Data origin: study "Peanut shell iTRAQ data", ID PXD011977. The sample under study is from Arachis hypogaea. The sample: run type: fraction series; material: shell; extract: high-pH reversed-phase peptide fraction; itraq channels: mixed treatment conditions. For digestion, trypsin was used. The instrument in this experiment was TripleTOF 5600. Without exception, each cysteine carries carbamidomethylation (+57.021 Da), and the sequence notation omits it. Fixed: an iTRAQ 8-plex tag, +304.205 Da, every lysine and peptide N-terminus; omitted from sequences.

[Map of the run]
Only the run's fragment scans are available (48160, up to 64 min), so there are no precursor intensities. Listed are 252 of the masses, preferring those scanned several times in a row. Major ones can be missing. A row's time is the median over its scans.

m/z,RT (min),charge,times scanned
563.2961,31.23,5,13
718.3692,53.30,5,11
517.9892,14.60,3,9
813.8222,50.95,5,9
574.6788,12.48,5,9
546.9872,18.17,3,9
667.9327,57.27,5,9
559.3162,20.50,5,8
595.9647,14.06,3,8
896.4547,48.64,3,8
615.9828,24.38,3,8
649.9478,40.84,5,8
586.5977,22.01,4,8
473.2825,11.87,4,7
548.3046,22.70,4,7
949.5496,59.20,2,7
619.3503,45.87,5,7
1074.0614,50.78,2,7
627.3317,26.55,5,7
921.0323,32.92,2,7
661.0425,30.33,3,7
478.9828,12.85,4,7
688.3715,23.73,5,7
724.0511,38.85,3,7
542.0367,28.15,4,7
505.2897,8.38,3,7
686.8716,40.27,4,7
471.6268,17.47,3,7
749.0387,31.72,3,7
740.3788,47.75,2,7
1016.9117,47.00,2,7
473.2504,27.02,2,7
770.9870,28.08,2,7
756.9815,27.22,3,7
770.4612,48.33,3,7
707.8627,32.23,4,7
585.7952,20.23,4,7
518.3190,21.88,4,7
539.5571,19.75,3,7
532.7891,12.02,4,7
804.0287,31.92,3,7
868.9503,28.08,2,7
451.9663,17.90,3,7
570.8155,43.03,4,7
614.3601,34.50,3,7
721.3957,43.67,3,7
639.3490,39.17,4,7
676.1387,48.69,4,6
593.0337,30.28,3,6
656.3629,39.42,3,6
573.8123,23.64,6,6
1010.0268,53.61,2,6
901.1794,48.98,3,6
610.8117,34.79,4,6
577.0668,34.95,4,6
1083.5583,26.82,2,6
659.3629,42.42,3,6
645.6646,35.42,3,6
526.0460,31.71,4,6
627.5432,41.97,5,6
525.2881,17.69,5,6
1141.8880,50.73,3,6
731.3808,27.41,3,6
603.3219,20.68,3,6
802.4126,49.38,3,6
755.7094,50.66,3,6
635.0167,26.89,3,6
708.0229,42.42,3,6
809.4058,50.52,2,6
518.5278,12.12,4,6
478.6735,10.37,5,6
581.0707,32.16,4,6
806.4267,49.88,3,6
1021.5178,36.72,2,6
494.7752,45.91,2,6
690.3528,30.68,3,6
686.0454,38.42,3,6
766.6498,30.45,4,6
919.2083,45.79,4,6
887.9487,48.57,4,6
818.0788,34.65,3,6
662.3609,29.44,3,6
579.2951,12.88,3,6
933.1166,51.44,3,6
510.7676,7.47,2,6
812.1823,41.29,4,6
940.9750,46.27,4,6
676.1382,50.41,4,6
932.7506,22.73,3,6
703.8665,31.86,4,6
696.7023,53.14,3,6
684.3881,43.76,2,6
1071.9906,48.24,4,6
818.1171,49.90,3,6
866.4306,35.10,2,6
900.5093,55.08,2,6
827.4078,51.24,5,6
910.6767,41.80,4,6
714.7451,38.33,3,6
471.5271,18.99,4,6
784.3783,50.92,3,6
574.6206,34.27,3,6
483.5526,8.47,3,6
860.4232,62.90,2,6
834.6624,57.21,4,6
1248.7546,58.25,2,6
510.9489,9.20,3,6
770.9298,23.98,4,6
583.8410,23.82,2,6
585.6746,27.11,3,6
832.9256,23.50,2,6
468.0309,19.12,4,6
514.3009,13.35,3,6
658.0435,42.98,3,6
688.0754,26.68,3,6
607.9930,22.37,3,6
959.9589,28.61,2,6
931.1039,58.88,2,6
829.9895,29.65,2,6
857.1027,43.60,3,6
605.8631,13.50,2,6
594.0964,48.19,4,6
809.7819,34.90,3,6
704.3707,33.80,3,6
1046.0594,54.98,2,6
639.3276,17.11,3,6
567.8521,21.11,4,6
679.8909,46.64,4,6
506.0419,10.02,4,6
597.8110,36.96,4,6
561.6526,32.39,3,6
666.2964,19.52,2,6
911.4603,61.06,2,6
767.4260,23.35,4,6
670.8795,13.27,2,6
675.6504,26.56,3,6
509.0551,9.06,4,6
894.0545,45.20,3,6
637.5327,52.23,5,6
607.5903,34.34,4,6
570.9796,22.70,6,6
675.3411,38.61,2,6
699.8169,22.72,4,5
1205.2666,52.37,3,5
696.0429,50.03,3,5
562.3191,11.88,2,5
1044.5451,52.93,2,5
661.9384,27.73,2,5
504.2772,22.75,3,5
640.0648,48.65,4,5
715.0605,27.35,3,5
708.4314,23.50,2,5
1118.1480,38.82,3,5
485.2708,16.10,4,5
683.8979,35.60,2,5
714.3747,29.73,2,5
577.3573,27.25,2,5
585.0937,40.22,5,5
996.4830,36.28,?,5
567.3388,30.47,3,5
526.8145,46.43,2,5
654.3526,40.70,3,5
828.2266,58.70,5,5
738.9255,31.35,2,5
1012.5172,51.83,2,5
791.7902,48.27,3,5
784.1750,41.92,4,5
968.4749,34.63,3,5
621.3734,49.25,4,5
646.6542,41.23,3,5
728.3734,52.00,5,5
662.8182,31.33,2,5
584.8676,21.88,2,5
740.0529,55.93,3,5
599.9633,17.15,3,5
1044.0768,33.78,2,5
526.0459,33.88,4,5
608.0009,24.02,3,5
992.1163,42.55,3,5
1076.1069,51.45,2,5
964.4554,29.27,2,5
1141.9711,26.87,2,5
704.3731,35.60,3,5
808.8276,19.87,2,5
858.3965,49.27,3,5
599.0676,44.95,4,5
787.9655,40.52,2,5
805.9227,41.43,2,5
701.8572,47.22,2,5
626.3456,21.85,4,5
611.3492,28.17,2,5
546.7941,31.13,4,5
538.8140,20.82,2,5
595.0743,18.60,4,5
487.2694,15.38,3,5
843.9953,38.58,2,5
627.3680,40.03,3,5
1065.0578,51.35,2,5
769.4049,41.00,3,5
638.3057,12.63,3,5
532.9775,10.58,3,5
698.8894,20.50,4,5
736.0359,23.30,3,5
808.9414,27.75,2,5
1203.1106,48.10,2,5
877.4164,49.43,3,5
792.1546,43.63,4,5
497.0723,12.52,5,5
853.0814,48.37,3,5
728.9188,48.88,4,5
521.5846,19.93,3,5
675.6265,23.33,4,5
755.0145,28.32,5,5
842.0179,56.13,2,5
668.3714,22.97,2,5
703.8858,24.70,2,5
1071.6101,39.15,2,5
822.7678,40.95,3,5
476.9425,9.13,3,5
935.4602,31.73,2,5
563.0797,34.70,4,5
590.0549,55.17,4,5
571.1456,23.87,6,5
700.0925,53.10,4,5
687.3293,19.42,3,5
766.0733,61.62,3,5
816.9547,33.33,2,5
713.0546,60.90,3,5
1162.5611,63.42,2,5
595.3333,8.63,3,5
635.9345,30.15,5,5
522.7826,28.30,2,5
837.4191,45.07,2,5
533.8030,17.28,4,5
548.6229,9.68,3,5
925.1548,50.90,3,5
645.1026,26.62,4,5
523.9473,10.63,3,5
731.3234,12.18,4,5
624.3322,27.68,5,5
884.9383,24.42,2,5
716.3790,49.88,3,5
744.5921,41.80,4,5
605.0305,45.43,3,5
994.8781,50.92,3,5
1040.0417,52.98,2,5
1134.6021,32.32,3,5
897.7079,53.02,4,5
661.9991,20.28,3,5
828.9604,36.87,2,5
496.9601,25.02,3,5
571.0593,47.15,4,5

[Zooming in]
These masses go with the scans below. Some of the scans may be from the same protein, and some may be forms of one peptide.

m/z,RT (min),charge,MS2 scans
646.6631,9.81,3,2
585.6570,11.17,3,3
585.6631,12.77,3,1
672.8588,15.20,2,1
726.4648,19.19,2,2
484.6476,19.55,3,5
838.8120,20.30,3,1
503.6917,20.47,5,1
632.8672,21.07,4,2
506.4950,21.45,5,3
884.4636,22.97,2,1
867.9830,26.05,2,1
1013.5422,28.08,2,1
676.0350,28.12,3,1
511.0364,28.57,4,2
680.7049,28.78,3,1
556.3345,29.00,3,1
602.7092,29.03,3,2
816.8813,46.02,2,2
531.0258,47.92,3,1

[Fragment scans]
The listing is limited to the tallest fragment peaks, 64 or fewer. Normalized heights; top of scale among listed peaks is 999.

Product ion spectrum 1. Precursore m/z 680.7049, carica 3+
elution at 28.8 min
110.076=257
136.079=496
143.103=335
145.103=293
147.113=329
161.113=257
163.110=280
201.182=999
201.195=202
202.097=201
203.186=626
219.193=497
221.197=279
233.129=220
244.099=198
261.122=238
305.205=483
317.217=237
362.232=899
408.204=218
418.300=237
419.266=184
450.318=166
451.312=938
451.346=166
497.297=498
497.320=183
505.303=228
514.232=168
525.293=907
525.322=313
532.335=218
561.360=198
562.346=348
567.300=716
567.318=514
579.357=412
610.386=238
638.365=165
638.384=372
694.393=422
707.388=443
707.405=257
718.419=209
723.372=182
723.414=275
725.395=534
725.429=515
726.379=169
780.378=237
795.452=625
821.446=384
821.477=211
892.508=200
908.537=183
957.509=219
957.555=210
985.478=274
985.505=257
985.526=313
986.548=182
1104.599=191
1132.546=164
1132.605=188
Annotation:
m/z 451.312: y(1) +K
m/z 694.393: y(3) +DQ
m/z 795.452: y(4) +T
m/z 908.537: y(5) +I
m/z 362.232: b(1) +G
m/z 525.293: b(2) +Y
m/z 638.384: b(3) +I
m/z 985.526: b(6) +SPY
m/z 1132.605: b(7) +F
m/z 561.360: y(2)-H2O
m/z 562.346: y(2)-NH3
m/z 707.405: b(4)-H2O
m/z 497.297: a(2)
m/z 610.386: a(3)
m/z 1104.599: a(7)
Interpretation: GYISPYFITDQK
How sure: high
Protein: a variant or close relative of Chaperonin CPN60-like 2 (Ahy_B09g095227, A0A444XD96)

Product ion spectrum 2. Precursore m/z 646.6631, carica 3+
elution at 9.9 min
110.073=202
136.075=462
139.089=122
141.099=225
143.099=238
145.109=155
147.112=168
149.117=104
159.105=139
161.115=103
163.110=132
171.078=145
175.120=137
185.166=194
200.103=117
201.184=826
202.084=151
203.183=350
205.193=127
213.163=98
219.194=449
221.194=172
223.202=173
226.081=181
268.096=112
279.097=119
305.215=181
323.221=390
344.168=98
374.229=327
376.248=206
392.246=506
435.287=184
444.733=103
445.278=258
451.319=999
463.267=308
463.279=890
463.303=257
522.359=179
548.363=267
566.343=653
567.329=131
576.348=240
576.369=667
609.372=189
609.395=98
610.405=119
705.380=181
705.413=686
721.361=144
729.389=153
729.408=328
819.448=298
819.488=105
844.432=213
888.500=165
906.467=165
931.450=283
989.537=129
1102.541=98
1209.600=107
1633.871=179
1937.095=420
Annotation:
m/z 451.319: y(1) +K
m/z 566.343: y(2) +D
m/z 729.408: y(3) +Y
m/z 844.432: y(4) +D
m/z 931.450: y(5) +S
m/z 392.246: b(1) +S
m/z 463.279: b(2) +A
m/z 576.369: b(3) +I
m/z 705.413: b(4) +E
m/z 819.448: b(5) +N
m/z 906.467: b(6) +S
m/z 1209.600: b(9) +TSD
m/z 1102.541: y(7)-NH3
m/z 445.278: b(2)-H2O
m/z 989.537: b(7)-H2O
m/z 435.287: a(2)
m/z 548.363: a(3)
m/z 202.084: int NS
m/z 279.097: int DY
m/z 136.075: imm Y
Interpretation: SAIENSTSDYDK
How sure: high
Protein: Chaperonin CPN60-2 (Ahy_A09g042889, A0A445BGZ8)

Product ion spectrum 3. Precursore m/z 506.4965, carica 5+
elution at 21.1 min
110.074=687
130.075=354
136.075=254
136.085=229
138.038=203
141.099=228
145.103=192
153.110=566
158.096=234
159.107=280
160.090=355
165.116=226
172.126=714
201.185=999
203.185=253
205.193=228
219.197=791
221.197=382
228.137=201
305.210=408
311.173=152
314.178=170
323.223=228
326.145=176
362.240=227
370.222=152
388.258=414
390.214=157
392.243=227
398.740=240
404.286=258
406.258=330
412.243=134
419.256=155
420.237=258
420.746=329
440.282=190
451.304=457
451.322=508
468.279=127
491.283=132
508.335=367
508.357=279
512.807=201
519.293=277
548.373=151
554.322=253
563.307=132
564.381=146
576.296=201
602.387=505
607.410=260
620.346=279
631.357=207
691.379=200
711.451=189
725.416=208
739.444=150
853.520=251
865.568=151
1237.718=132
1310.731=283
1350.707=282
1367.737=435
Annotation:
m/z 451.322: y(1) +K
m/z 508.335: y(2) +G
m/z 607.410: y(3) +V
m/z 406.258: b(1) +T
m/z 602.387: b(3) +PV
m/z 739.444: b(4) +H
m/z 370.222: b(4) 2+
m/z 420.746: b(5) 2+ +T
m/z 512.807: b(7) 2+ +IA
m/z 620.346: b(9) 2+ +TN
m/z 1310.731: b(10) +A
m/z 1367.737: b(11) +G
m/z 468.279: b(6)-H2O 2+
m/z 554.322: b(8)-H2O 2+
m/z 1350.707: b(11)-NH3
m/z 725.416: b(12)-NH3 2+
m/z 110.074: imm H
m/z 305.210: tag ion
Interpretation: TPVHTIATNAGVEGAVVVGK
How sure: high
Protein: Chaperonin CPN60-2 (Ahy_A09g042889, A0A445BGZ8)

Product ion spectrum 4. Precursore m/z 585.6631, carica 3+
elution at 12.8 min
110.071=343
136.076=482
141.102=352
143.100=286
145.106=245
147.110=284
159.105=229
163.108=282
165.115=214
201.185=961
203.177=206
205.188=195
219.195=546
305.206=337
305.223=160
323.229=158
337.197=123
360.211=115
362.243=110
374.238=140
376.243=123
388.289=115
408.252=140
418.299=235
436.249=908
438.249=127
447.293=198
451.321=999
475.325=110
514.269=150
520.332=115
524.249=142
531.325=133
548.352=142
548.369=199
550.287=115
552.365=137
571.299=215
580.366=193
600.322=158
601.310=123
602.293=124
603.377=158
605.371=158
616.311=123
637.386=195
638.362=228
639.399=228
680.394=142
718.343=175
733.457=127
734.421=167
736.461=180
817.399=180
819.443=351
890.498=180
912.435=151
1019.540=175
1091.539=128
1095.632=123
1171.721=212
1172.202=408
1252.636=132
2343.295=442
Annotation:
m/z 451.321: y(1) +K
m/z 580.366: y(2) +E
m/z 637.386: y(3) +G
m/z 736.461: y(4) +V
m/z 418.299: b(1) +I
m/z 475.325: b(2) +G
m/z 603.377: b(4) +GA
m/z 819.443: b(6) +SE
m/z 890.498: b(7) +A
m/z 1019.540: b(8) +E
m/z 360.211: y(4)-NH3 2+
Interpretation: IGGASEAEVGEK
How sure: fairly high
Protein: Chaperonin CPN60-2 (Ahy_A09g042889, A0A445BGZ8)

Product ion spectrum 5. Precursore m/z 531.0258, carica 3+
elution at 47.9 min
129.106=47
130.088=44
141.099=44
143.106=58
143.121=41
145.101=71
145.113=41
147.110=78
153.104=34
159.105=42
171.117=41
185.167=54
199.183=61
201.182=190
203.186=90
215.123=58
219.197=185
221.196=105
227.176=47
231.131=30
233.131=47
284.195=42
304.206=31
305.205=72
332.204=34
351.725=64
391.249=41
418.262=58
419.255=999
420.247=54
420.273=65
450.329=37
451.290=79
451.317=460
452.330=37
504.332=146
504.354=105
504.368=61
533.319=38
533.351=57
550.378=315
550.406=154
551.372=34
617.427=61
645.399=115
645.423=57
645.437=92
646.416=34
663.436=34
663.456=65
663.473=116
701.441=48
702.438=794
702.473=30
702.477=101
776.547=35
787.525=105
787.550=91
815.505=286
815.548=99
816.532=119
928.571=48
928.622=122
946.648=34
Annotation:
m/z 451.317: y(1) +K
m/z 550.378: y(2) +V
m/z 663.473: y(3) +L
m/z 776.547: y(4) +L
m/z 946.648: y(6) +GL
m/z 419.255: b(1) +N
m/z 645.423: b(3) +II
m/z 702.438: b(4) +G
m/z 928.622: b(6) +LL
m/z 533.351: y(2)-NH3
m/z 504.354: a(2)
m/z 617.427: a(3)
m/z 227.176: int II
m/z 284.195: int IIG
Interpretation: NIIGLLLVK
How sure: low
Other contenders: NIIGLILVK [low]
Protein: DUF21 domain-containing protein (DS421_19g676000, A0A6B9VGW4)

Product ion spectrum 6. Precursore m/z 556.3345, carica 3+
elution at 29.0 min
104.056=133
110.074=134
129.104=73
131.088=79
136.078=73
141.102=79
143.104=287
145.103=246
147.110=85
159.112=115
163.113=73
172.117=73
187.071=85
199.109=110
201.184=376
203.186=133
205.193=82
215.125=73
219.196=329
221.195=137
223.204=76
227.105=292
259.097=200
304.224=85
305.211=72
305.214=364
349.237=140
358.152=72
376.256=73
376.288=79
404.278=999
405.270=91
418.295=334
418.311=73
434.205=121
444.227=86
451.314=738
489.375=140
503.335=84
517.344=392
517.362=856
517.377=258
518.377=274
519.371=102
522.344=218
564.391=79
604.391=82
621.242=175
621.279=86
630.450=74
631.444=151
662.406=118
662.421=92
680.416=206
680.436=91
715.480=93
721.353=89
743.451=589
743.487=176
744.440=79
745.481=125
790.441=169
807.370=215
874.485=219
Annotation:
m/z 451.314: y(1) +K
m/z 522.344: y(2) +A
m/z 680.416: y(4) +GT
m/z 404.278: b(1) +V
m/z 517.362: b(2) +L
m/z 743.451: b(4) +PE
m/z 874.485: b(5) +M
m/z 662.406: y(4)-H2O
m/z 376.288: a(1)
m/z 305.211: tag ion
Interpretation: VLPEMLGTAK
How sure: high
Protein: Chaperonin CPN60-like 2 (Ahy_B09g095227, A0A444XD96)

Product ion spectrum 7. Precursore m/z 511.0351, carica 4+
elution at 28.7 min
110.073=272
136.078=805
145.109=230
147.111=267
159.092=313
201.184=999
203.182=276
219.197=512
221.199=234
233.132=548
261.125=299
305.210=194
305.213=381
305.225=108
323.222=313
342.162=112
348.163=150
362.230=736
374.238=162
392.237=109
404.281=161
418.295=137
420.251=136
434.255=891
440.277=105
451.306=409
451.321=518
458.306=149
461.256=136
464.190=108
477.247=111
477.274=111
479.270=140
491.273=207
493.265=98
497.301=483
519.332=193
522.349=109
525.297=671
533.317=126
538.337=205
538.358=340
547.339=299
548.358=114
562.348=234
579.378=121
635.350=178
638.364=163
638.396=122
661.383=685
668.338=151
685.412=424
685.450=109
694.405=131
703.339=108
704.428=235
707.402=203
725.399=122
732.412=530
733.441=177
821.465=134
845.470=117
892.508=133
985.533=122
Annotation:
m/z 451.321: y(1) +K
m/z 579.378: y(2) +Q
m/z 694.405: y(3) +D
m/z 362.230: b(1) +G
m/z 525.297: b(2) +Y
m/z 985.533: b(6)
m/z 562.348: y(2)-NH3
m/z 707.402: b(4)-H2O
m/z 497.301: a(2)
m/z 136.078: imm Y
m/z 305.213: tag ion
Interpretation: GYISPYFITDQK at M+1
How sure: high
Protein: a variant or close relative of Chaperonin CPN60-like 2 (Ahy_B09g095227, A0A444XD96)

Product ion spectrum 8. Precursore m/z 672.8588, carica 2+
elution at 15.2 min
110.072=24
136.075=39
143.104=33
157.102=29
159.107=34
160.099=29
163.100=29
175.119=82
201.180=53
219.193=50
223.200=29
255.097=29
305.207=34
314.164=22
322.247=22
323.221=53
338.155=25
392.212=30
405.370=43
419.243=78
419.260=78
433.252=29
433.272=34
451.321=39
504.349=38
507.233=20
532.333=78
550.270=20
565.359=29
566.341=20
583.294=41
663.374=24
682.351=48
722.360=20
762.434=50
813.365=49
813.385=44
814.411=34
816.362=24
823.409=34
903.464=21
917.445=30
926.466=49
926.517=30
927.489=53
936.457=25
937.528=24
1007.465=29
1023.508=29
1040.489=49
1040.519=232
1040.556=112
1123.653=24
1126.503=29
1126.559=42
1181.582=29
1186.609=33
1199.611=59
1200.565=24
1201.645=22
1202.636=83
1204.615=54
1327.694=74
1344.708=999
Annotation:
m/z 175.119: y(1) +R
m/z 583.294: y(5)
m/z 682.351: y(6) +V
m/z 813.385: y(7) +M
m/z 926.466: y(8) +I
m/z 419.260: b(1) +N
m/z 532.333: b(2) +I
m/z 663.374: b(3) +M
m/z 762.434: b(4) +V
m/z 504.349: a(2)
m/z 1344.708: parent
m/z 136.075: imm Y
Interpretation: NIMVSSYAR
How sure: high
Protein: Tubulin gamma chain (Ahy_A03g014776, A0A445A3R0)

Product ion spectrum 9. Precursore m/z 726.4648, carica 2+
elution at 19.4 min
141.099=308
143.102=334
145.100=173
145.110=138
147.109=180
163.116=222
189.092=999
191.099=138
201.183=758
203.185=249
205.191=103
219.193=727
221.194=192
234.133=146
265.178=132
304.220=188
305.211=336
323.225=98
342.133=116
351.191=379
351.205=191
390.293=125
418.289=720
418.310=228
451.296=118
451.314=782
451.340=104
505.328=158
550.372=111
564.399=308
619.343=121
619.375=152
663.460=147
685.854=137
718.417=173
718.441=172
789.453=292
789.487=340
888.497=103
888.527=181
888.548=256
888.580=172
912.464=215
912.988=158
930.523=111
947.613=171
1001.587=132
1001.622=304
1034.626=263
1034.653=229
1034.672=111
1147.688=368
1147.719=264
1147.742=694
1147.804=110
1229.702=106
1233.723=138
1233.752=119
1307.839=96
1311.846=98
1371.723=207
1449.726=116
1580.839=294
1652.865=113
Annotation:
m/z 451.314: y(1) +K
m/z 564.399: y(2) +I
m/z 663.460: y(3) +V
m/z 947.613: y(7)
m/z 1034.653: y(8) +S
m/z 418.289: b(1) +L
m/z 505.328: b(2) +S
m/z 619.375: b(4) +GG
m/z 718.441: b(5) +V
m/z 789.487: b(6) +A
m/z 888.548: b(7) +V
m/z 1001.622: b(8) +I
m/z 305.211: tag ion
Interpretation: LSGGVAVIK
How sure: low
Other contenders: LSGGVAVLK [low]
Protein: Chaperonin CPN60-2 (Ahy_A09g042889, A0A445BGZ8)

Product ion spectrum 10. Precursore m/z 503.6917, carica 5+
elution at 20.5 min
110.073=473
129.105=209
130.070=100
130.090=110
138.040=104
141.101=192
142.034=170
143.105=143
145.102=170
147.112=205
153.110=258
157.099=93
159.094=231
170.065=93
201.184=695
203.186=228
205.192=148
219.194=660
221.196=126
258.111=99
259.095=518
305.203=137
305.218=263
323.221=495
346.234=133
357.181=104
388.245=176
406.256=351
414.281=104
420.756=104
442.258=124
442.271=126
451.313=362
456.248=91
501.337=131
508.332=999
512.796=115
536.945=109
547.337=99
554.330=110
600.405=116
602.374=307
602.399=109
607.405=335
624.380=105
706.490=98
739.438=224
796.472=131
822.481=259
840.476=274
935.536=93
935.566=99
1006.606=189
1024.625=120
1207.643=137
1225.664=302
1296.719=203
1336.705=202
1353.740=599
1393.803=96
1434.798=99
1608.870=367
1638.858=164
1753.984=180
Annotation:
m/z 451.313: y(1) +K
m/z 508.332: y(2) +G
m/z 607.405: y(3) +V
m/z 706.490: y(4) +V
m/z 406.256: b(1) +T
m/z 602.374: b(3) +PV
m/z 739.438: b(4) +H
m/z 840.476: b(5) +T
m/z 420.756: b(5) 2+
m/z 1024.625: b(7) +IA
m/z 512.796: b(7) 2+
m/z 1225.664: b(9) +SN
m/z 1296.719: b(10) +A
m/z 1353.740: b(11) +G
m/z 1638.858: b(14) +VEG
m/z 822.481: b(5)-H2O
m/z 935.566: b(6)-H2O
m/z 1006.606: b(7)-H2O
m/z 1207.643: b(9)-H2O
m/z 1336.705: b(11)-NH3
m/z 1434.798: b(12)-H2O
m/z 110.073: imm H
Interpretation: TPVHTIASNAGVEGAVVVGK
How sure: high
Protein: a variant or close relative of Chaperonin CPN60-2 (Ahy_A09g042889, A0A445BGZ8)

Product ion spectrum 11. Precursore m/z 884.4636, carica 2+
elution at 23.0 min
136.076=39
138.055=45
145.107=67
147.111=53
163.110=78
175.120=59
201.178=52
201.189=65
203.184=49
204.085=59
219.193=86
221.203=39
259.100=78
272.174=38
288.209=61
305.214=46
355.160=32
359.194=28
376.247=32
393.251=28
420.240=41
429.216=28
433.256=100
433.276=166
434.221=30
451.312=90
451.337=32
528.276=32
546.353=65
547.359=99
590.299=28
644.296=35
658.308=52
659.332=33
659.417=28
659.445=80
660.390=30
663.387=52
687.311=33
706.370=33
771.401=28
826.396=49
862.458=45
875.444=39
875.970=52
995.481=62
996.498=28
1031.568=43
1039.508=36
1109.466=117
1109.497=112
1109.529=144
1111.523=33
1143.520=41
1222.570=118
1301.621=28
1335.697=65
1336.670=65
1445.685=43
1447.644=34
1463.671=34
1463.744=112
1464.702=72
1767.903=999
Annotation:
m/z 175.120: y(1) +R
m/z 434.221: y(4) +MAG
m/z 826.396: y(7) +YTQ
m/z 1109.497: y(10) +PGE
m/z 1335.697: y(12) +LL
m/z 433.276: b(1) +Q
m/z 546.353: b(2) +L
m/z 659.445: b(3) +L
m/z 659.332: y(12)-H2O 2+
m/z 875.970: parent-NH3 2+
m/z 136.076: imm Y
m/z 305.214: tag ion
Interpretation: QLLPGEYTQMAGR
How sure: high
Protein: DExH-box ATP-dependent RNA helicase DExH11 (Ahy_B01g051890, A0A445AN84)

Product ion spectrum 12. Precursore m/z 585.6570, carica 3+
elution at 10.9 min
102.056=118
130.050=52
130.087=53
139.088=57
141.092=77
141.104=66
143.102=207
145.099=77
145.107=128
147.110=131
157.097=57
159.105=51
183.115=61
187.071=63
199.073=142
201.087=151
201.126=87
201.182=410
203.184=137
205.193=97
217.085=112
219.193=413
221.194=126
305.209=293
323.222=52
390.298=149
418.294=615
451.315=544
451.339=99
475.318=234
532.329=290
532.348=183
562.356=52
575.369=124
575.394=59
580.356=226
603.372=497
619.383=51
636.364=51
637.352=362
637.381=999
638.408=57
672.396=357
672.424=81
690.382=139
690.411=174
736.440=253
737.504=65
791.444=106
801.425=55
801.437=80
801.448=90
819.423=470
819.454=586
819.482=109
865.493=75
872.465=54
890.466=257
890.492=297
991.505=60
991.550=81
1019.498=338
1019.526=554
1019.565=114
Same precursor as scan 4, but 2 min earlier. The peaks in common include scan 4's b(2), b(4), b(6), b(7), b(8), y(1), y(2) and y(3).
Annotation:
m/z 451.315: y(1) +K
m/z 580.356: y(2) +E
m/z 637.381: y(3) +G
m/z 736.440: y(4) +V
m/z 865.493: y(5) +E
m/z 418.294: b(1) +I
m/z 475.318: b(2) +G
m/z 532.348: b(3) +G
m/z 603.372: b(4) +A
m/z 690.411: b(5) +S
m/z 819.454: b(6) +E
m/z 890.492: b(7) +A
m/z 1019.526: b(8) +E
m/z 562.356: y(2)-H2O
m/z 619.383: y(3)-H2O
m/z 672.396: b(5)-H2O
m/z 801.437: b(6)-H2O
m/z 872.465: b(7)-H2O
m/z 390.298: a(1)
m/z 157.097: int VG
m/z 187.071: int GE
m/z 201.087: int EA
m/z 102.056: imm E
m/z 305.209: tag ion
Interpretation: IGGASEAEVGEK
How sure: high
Protein: Chaperonin CPN60-2 (Ahy_A09g042889, A0A445BGZ8)

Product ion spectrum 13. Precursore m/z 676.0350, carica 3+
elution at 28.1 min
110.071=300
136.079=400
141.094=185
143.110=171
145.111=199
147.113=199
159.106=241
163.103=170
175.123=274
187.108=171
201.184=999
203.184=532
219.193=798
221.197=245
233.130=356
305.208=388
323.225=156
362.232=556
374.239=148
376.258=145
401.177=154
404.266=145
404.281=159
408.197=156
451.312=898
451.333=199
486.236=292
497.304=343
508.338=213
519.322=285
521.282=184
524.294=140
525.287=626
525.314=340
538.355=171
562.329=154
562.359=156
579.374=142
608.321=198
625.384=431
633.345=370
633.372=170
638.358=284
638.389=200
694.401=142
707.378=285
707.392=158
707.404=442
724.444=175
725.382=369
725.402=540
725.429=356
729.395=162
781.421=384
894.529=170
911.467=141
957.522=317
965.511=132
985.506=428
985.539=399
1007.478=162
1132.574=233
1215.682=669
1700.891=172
Annotation:
m/z 451.312: y(1) +K
m/z 579.374: y(2) +Q
m/z 694.401: y(3) +D
m/z 781.421: y(4) +S
m/z 894.529: y(5) +I
m/z 362.232: b(1) +G
m/z 525.287: b(2) +Y
m/z 638.389: b(3) +I
m/z 725.402: b(4) +S
m/z 985.539: b(6) +PY
m/z 562.359: y(2)-NH3
m/z 707.404: b(4)-H2O
m/z 497.304: a(2)
Interpretation: GYISPYFISDQK
How sure: high
Protein: Chaperonin CPN60-like 2 (Ahy_B09g095227, A0A444XD96)

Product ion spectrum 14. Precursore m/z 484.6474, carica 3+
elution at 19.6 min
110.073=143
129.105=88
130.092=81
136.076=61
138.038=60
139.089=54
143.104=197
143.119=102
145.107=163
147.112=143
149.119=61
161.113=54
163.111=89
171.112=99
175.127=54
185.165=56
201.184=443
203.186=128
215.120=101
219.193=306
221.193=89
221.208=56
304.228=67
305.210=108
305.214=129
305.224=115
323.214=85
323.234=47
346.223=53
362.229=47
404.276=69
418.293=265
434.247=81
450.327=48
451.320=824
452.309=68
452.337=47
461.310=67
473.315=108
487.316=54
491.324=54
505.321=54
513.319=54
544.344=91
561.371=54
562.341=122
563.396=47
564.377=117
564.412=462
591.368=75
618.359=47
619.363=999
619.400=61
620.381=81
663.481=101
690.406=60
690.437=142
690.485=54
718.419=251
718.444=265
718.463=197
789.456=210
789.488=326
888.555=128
Annotation:
m/z 451.320: y(1) +K
m/z 564.412: y(2) +I
m/z 663.481: y(3) +V
m/z 418.293: b(1) +L
m/z 505.321: b(2) +S
m/z 562.341: b(3) +G
m/z 619.363: b(4) +G
m/z 718.444: b(5) +V
m/z 789.488: b(6) +A
m/z 888.555: b(7) +V
m/z 487.316: b(2)-H2O
m/z 544.344: b(3)-H2O
m/z 143.119: int VA-CO
m/z 171.112: int VA
m/z 305.214: tag ion
Interpretation: LSGGVAVIK
How sure: low
Other contenders: LSGGVAVLK [low]
Protein: Chaperonin CPN60-2 (Ahy_A09g042889, A0A445BGZ8)

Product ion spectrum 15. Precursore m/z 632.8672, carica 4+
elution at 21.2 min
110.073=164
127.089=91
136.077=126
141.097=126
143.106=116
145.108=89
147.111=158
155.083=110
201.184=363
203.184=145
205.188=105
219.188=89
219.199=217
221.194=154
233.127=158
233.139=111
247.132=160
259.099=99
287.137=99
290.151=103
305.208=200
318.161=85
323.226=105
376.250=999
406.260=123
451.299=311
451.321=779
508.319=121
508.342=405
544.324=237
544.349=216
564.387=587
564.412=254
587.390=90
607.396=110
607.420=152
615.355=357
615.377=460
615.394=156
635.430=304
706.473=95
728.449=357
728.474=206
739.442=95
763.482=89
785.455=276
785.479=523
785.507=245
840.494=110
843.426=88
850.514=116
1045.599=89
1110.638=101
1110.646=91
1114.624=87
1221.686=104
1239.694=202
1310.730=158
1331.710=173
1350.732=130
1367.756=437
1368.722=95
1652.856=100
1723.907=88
Same neutral mass as scan 3, in a different charge state and at about the same time. Recurring here: that scan's b(1), b(4), b(10), b(11), y(1), y(2) and y(3).
Annotation:
m/z 451.321: y(1) +K
m/z 508.342: y(2) +G
m/z 607.396: y(3) +V
m/z 706.473: y(4) +V
m/z 406.260: b(1) +T
m/z 739.442: b(4) +PVH
m/z 840.494: b(5) +T
m/z 1239.694: b(9)
m/z 1310.730: b(10) +A
m/z 1367.756: b(11) +G
m/z 1723.907: b(15)
m/z 1045.599: y(8)-NH3
m/z 1221.686: b(9)-H2O
m/z 1350.732: b(11)-NH3
m/z 110.073: imm H
Interpretation: TPVHTIATNAGVEGAVVVGK
How sure: high
Protein: Chaperonin CPN60-2 (Ahy_A09g042889, A0A445BGZ8)

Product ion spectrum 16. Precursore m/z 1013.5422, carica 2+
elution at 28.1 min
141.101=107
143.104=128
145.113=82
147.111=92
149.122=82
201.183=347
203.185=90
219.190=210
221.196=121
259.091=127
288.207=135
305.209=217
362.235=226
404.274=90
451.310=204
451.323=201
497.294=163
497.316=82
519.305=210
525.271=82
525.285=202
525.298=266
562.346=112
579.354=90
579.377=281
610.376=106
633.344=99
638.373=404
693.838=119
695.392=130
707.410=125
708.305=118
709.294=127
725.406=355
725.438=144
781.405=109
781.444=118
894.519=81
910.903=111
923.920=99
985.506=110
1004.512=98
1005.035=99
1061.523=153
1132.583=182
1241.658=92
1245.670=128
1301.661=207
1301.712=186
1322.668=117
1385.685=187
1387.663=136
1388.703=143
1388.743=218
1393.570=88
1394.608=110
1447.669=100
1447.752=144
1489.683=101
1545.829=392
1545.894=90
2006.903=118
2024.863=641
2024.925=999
The same neutral mass as scan 13, in a different charge state and at about the same time. Shared peaks include scan 13's b(1), b(2), b(3), b(4), y(1), y(2) and y(5).
Annotation:
m/z 451.323: y(1) +K
m/z 579.377: y(2) +Q
m/z 781.444: y(4) +SD
m/z 894.519: y(5) +I
m/z 1301.712: y(8) +PYF
m/z 1388.743: y(9) +S
m/z 362.235: b(1) +G
m/z 525.298: b(2) +Y
m/z 638.373: b(3) +I
m/z 725.406: b(4) +S
m/z 1132.583: b(7) +PYF
m/z 1245.670: b(8) +I
m/z 1447.752: b(10) +SD
m/z 562.346: y(2)-NH3
m/z 707.410: b(4)-H2O
m/z 497.294: a(2)
m/z 610.376: a(3)
m/z 1005.035: parent-NH3 2+
Interpretation: GYISPYFISDQK
How sure: high
Protein: Chaperonin CPN60-like 2 (Ahy_B09g095227, A0A444XD96)

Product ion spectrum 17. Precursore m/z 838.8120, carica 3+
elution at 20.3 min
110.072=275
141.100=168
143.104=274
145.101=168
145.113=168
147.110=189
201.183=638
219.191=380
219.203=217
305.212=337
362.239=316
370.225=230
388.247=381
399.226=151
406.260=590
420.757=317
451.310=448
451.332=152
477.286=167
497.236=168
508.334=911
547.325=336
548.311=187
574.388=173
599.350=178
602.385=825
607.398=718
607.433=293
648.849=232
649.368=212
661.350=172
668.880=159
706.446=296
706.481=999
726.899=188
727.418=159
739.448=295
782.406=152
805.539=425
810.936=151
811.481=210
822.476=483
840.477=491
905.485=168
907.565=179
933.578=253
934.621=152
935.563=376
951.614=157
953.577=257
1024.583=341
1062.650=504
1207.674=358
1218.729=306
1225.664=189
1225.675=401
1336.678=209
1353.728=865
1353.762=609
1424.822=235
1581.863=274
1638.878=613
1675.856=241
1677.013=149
The same neutral mass as scan 10, at another charge and at about the same time. Recurring here: that scan's b(5), b(9), b(11), b(14), y(1), y(2), y(3) and y(4).
Annotation:
m/z 451.310: y(1) +K
m/z 508.334: y(2) +G
m/z 607.398: y(3) +V
m/z 706.481: y(4) +V
m/z 805.539: y(5) +V
m/z 1062.650: y(8) +EGA
m/z 1218.729: y(10) +GV
m/z 406.260: b(1) +T
m/z 602.385: b(3) +PV
m/z 739.448: b(4) +H
m/z 370.225: b(4) 2+
m/z 840.477: b(5) +T
m/z 953.577: b(6) +I
m/z 477.286: b(6) 2+
m/z 1225.675: b(9) +ASN
m/z 648.849: b(10) 2+ +A
m/z 1353.728: b(11) +G
m/z 726.899: b(12) 2+ +V
m/z 1581.863: b(13) +E
m/z 1638.878: b(14) +G
m/z 822.476: b(5)-H2O
m/z 935.563: b(6)-H2O
m/z 547.325: b(8)-H2O 2+
m/z 1207.674: b(9)-H2O
m/z 782.406: b(13)-H2O 2+
m/z 810.936: b(14)-H2O 2+
m/z 574.388: a(3)
m/z 110.072: imm H
m/z 305.212: tag ion
Interpretation: TPVHTIASNAGVEGAVVVGK
How sure: high
Protein: a variant or close relative of Chaperonin CPN60-2 (Ahy_A09g042889, A0A445BGZ8)

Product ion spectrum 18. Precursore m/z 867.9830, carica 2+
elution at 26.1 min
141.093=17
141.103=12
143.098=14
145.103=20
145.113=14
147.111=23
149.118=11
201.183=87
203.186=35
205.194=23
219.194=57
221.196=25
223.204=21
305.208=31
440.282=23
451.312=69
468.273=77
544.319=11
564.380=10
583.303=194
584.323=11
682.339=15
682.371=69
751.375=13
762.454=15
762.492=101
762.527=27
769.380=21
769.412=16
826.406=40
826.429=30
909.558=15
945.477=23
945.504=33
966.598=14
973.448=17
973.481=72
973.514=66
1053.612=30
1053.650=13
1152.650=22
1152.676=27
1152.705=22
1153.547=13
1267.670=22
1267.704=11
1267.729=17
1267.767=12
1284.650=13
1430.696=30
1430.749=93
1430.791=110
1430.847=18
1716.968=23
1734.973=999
Annotation:
m/z 451.312: y(1) +K
m/z 1152.676: y(8)
m/z 1267.704: y(9) +N[+0.9840]
m/z 468.273: b(1) +Y
m/z 583.303: b(2) +N[+0.9840]
m/z 1284.650: b(9)
m/z 826.406: b(4)-H2O
m/z 1153.547: b(8)-H2O
m/z 440.282: a(1)
Interpretation: YN[+0.9840]FNGGVNIK
How sure: very low
Other contenders: YDTSTVLEAK [very low]
Protein: glucan endo-1,3-beta-D-glucosidase (Ahy_A06g029281, A0A445CSY3), if the peptide is right

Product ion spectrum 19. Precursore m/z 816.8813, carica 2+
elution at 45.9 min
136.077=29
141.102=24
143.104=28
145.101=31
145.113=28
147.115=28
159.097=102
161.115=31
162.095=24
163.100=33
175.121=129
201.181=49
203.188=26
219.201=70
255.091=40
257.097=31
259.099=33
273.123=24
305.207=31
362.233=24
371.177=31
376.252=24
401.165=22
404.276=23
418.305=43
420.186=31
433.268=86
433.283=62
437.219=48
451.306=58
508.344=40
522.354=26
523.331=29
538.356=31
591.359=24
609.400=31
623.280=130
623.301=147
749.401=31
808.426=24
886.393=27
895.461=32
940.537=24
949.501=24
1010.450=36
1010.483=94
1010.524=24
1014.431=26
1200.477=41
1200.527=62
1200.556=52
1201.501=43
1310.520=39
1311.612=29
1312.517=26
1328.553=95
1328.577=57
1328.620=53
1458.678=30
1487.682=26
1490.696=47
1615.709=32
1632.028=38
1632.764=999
Annotation:
m/z 175.121: y(1) +R
m/z 437.219: y(3) +FD
m/z 623.301: y(4) +W
m/z 1014.431: y(7) +EFD
m/z 1200.527: y(8) +W
m/z 433.268: b(1) +Q
m/z 895.461: b(4) +WEF
m/z 1010.483: b(5) +D
m/z 1458.678: b(8) +WFD
m/z 273.123: y(2)-NH3
m/z 420.186: y(3)-NH3
m/z 591.359: a(2)
Interpretation: QWEFDWFDR
How sure: high
Protein: DExH-box ATP-dependent RNA helicase DExH11 (Ahy_B01g051890, A0A445AN84)

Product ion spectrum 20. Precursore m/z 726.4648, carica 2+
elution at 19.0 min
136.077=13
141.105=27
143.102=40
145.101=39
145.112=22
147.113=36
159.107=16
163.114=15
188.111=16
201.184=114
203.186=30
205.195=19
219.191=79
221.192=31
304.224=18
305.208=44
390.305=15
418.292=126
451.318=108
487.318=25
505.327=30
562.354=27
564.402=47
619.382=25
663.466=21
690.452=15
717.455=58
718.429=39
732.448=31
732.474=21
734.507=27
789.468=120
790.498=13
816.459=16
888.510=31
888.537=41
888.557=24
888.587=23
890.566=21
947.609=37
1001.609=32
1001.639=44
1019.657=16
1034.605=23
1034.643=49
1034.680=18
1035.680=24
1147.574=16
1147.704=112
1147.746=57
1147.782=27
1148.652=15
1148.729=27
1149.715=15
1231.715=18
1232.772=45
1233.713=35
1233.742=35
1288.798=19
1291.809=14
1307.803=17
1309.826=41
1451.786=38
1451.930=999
Annotation:
m/z 451.318: y(1) +K
m/z 564.402: y(2) +I
m/z 663.466: y(3) +V
m/z 734.507: y(4) +A
m/z 947.609: y(7) +GGV
m/z 1034.643: y(8) +S
m/z 418.292: b(1) +L
m/z 505.327: b(2) +S
m/z 562.354: b(3) +G
m/z 619.382: b(4) +G
m/z 718.429: b(5) +V
m/z 789.468: b(6) +A
m/z 888.537: b(7) +V
m/z 1001.639: b(8) +I
m/z 487.318: b(2)-H2O
m/z 390.305: a(1)
m/z 717.455: parent-H2O 2+
m/z 1451.930: parent
Interpretation: LSGGVAVIK
How sure: low
Other contenders: LSGGVAVLK [low]
Protein: Chaperonin CPN60-2 (Ahy_A09g042889, A0A445BGZ8)

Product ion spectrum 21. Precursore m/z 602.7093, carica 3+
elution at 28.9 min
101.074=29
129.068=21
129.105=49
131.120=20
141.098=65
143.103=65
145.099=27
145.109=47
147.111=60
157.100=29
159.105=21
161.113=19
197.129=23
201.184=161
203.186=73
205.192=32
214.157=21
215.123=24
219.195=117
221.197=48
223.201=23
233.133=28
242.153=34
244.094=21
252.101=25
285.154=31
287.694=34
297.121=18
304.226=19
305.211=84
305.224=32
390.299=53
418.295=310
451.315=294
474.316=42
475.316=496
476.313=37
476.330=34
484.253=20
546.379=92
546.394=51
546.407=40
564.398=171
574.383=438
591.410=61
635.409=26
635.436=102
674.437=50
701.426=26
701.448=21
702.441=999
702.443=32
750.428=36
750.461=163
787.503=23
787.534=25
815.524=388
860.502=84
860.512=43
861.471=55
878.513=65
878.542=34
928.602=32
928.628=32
Annotation:
m/z 451.315: y(1) +K
m/z 564.398: y(2) +L
m/z 635.436: y(3) +A
m/z 750.461: y(4) +N[+0.9840]
m/z 878.513: y(5) +Q
m/z 418.295: b(1) +I
m/z 475.316: b(2) +G
m/z 574.383: b(3) +V
m/z 702.443: b(4) +Q
m/z 815.524: b(5) +I
m/z 928.602: b(6) +I
m/z 390.299: a(1)
m/z 546.394: a(3)
m/z 787.534: a(5)
m/z 285.154: int GVQ
m/z 305.211: tag ion
Interpretation: IGVQIIQN[+0.9840]ALK
How sure: high
Protein: Chaperonin CPN60-2 (Ahy_A09g042889, A0A445BGZ8)

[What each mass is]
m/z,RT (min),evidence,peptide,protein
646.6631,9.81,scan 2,SAIENSTSDYDK,Chaperonin CPN60-2 (A0A445BGZ8)
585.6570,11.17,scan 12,IGGASEAEVGEK,Chaperonin CPN60-2 (A0A445BGZ8)
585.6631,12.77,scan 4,IGGASEAEVGEK,Chaperonin CPN60-2 (A0A445BGZ8)
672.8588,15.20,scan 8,NIMVSSYAR,Tubulin gamma chain (A0A445A3R0)
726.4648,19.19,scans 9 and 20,LSGGVAVIK (I or L uncertain),Chaperonin CPN60-2 (A0A445BGZ8)
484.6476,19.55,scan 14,LSGGVAVIK (I or L uncertain),Chaperonin CPN60-2 (A0A445BGZ8)
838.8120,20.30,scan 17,TPVHTIASNAGVEGAVVVGK,a variant or close relative of Chaperonin CPN60-2 (A0A445BGZ8)
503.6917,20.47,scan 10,TPVHTIASNAGVEGAVVVGK,a variant or close relative of Chaperonin CPN60-2 (A0A445BGZ8)
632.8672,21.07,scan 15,TPVHTIATNAGVEGAVVVGK,Chaperonin CPN60-2 (A0A445BGZ8)
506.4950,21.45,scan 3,TPVHTIATNAGVEGAVVVGK,Chaperonin CPN60-2 (A0A445BGZ8)
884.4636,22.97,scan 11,QLLPGEYTQMAGR,DExH-box ATP-dependent RNA helicase DExH11 (A0A445AN84)
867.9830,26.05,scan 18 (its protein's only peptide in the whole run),YN[+0.9840]FNGGVNIK (only a guess),"glucan endo-1,3-beta-D-glucosidase (A0A445CSY3), if the peptide is right (rests on one peptide)"
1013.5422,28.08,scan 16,GYISPYFISDQK,Chaperonin CPN60-like 2 (A0A444XD96)
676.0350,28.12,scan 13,GYISPYFISDQK,Chaperonin CPN60-like 2 (A0A444XD96)
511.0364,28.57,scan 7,GYISPYFITDQK at M+1,a variant or close relative of Chaperonin CPN60-like 2 (A0A444XD96)
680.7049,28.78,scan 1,GYISPYFITDQK,a variant or close relative of Chaperonin CPN60-like 2 (A0A444XD96)
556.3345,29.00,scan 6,VLPEMLGTAK,Chaperonin CPN60-like 2 (A0A444XD96)
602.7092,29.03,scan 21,IGVQIIQN[+0.9840]ALK,Chaperonin CPN60-2 (A0A445BGZ8)
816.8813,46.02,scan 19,QWEFDWFDR,DExH-box ATP-dependent RNA helicase DExH11 (A0A445AN84)
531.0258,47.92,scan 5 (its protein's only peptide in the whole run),NIIGLLLVK (I or L uncertain),DUF21 domain-containing protein (A0A6B9VGW4) (rests on one peptide)

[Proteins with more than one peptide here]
- Scans 1, 6, 7, 13 and 16: 3 peptides of Chaperonin CPN60-like 2 (Ahy_B09g095227, A0A444XD96) or of its close relatives.
- Scans 2, 3, 4, 9, 10, 12, 14, 15, 17, 20 and 21: 6 peptides of Chaperonin CPN60-2 (Ahy_A09g042889, A0A445BGZ8) or of its close relatives.
- Scans 11 and 19: 2 peptides of DExH-box ATP-dependent RNA helicase DExH11 (Ahy_B01g051890, A0A445AN84). These scans cover residues 84-92 and 771-783 of its 1346 residues.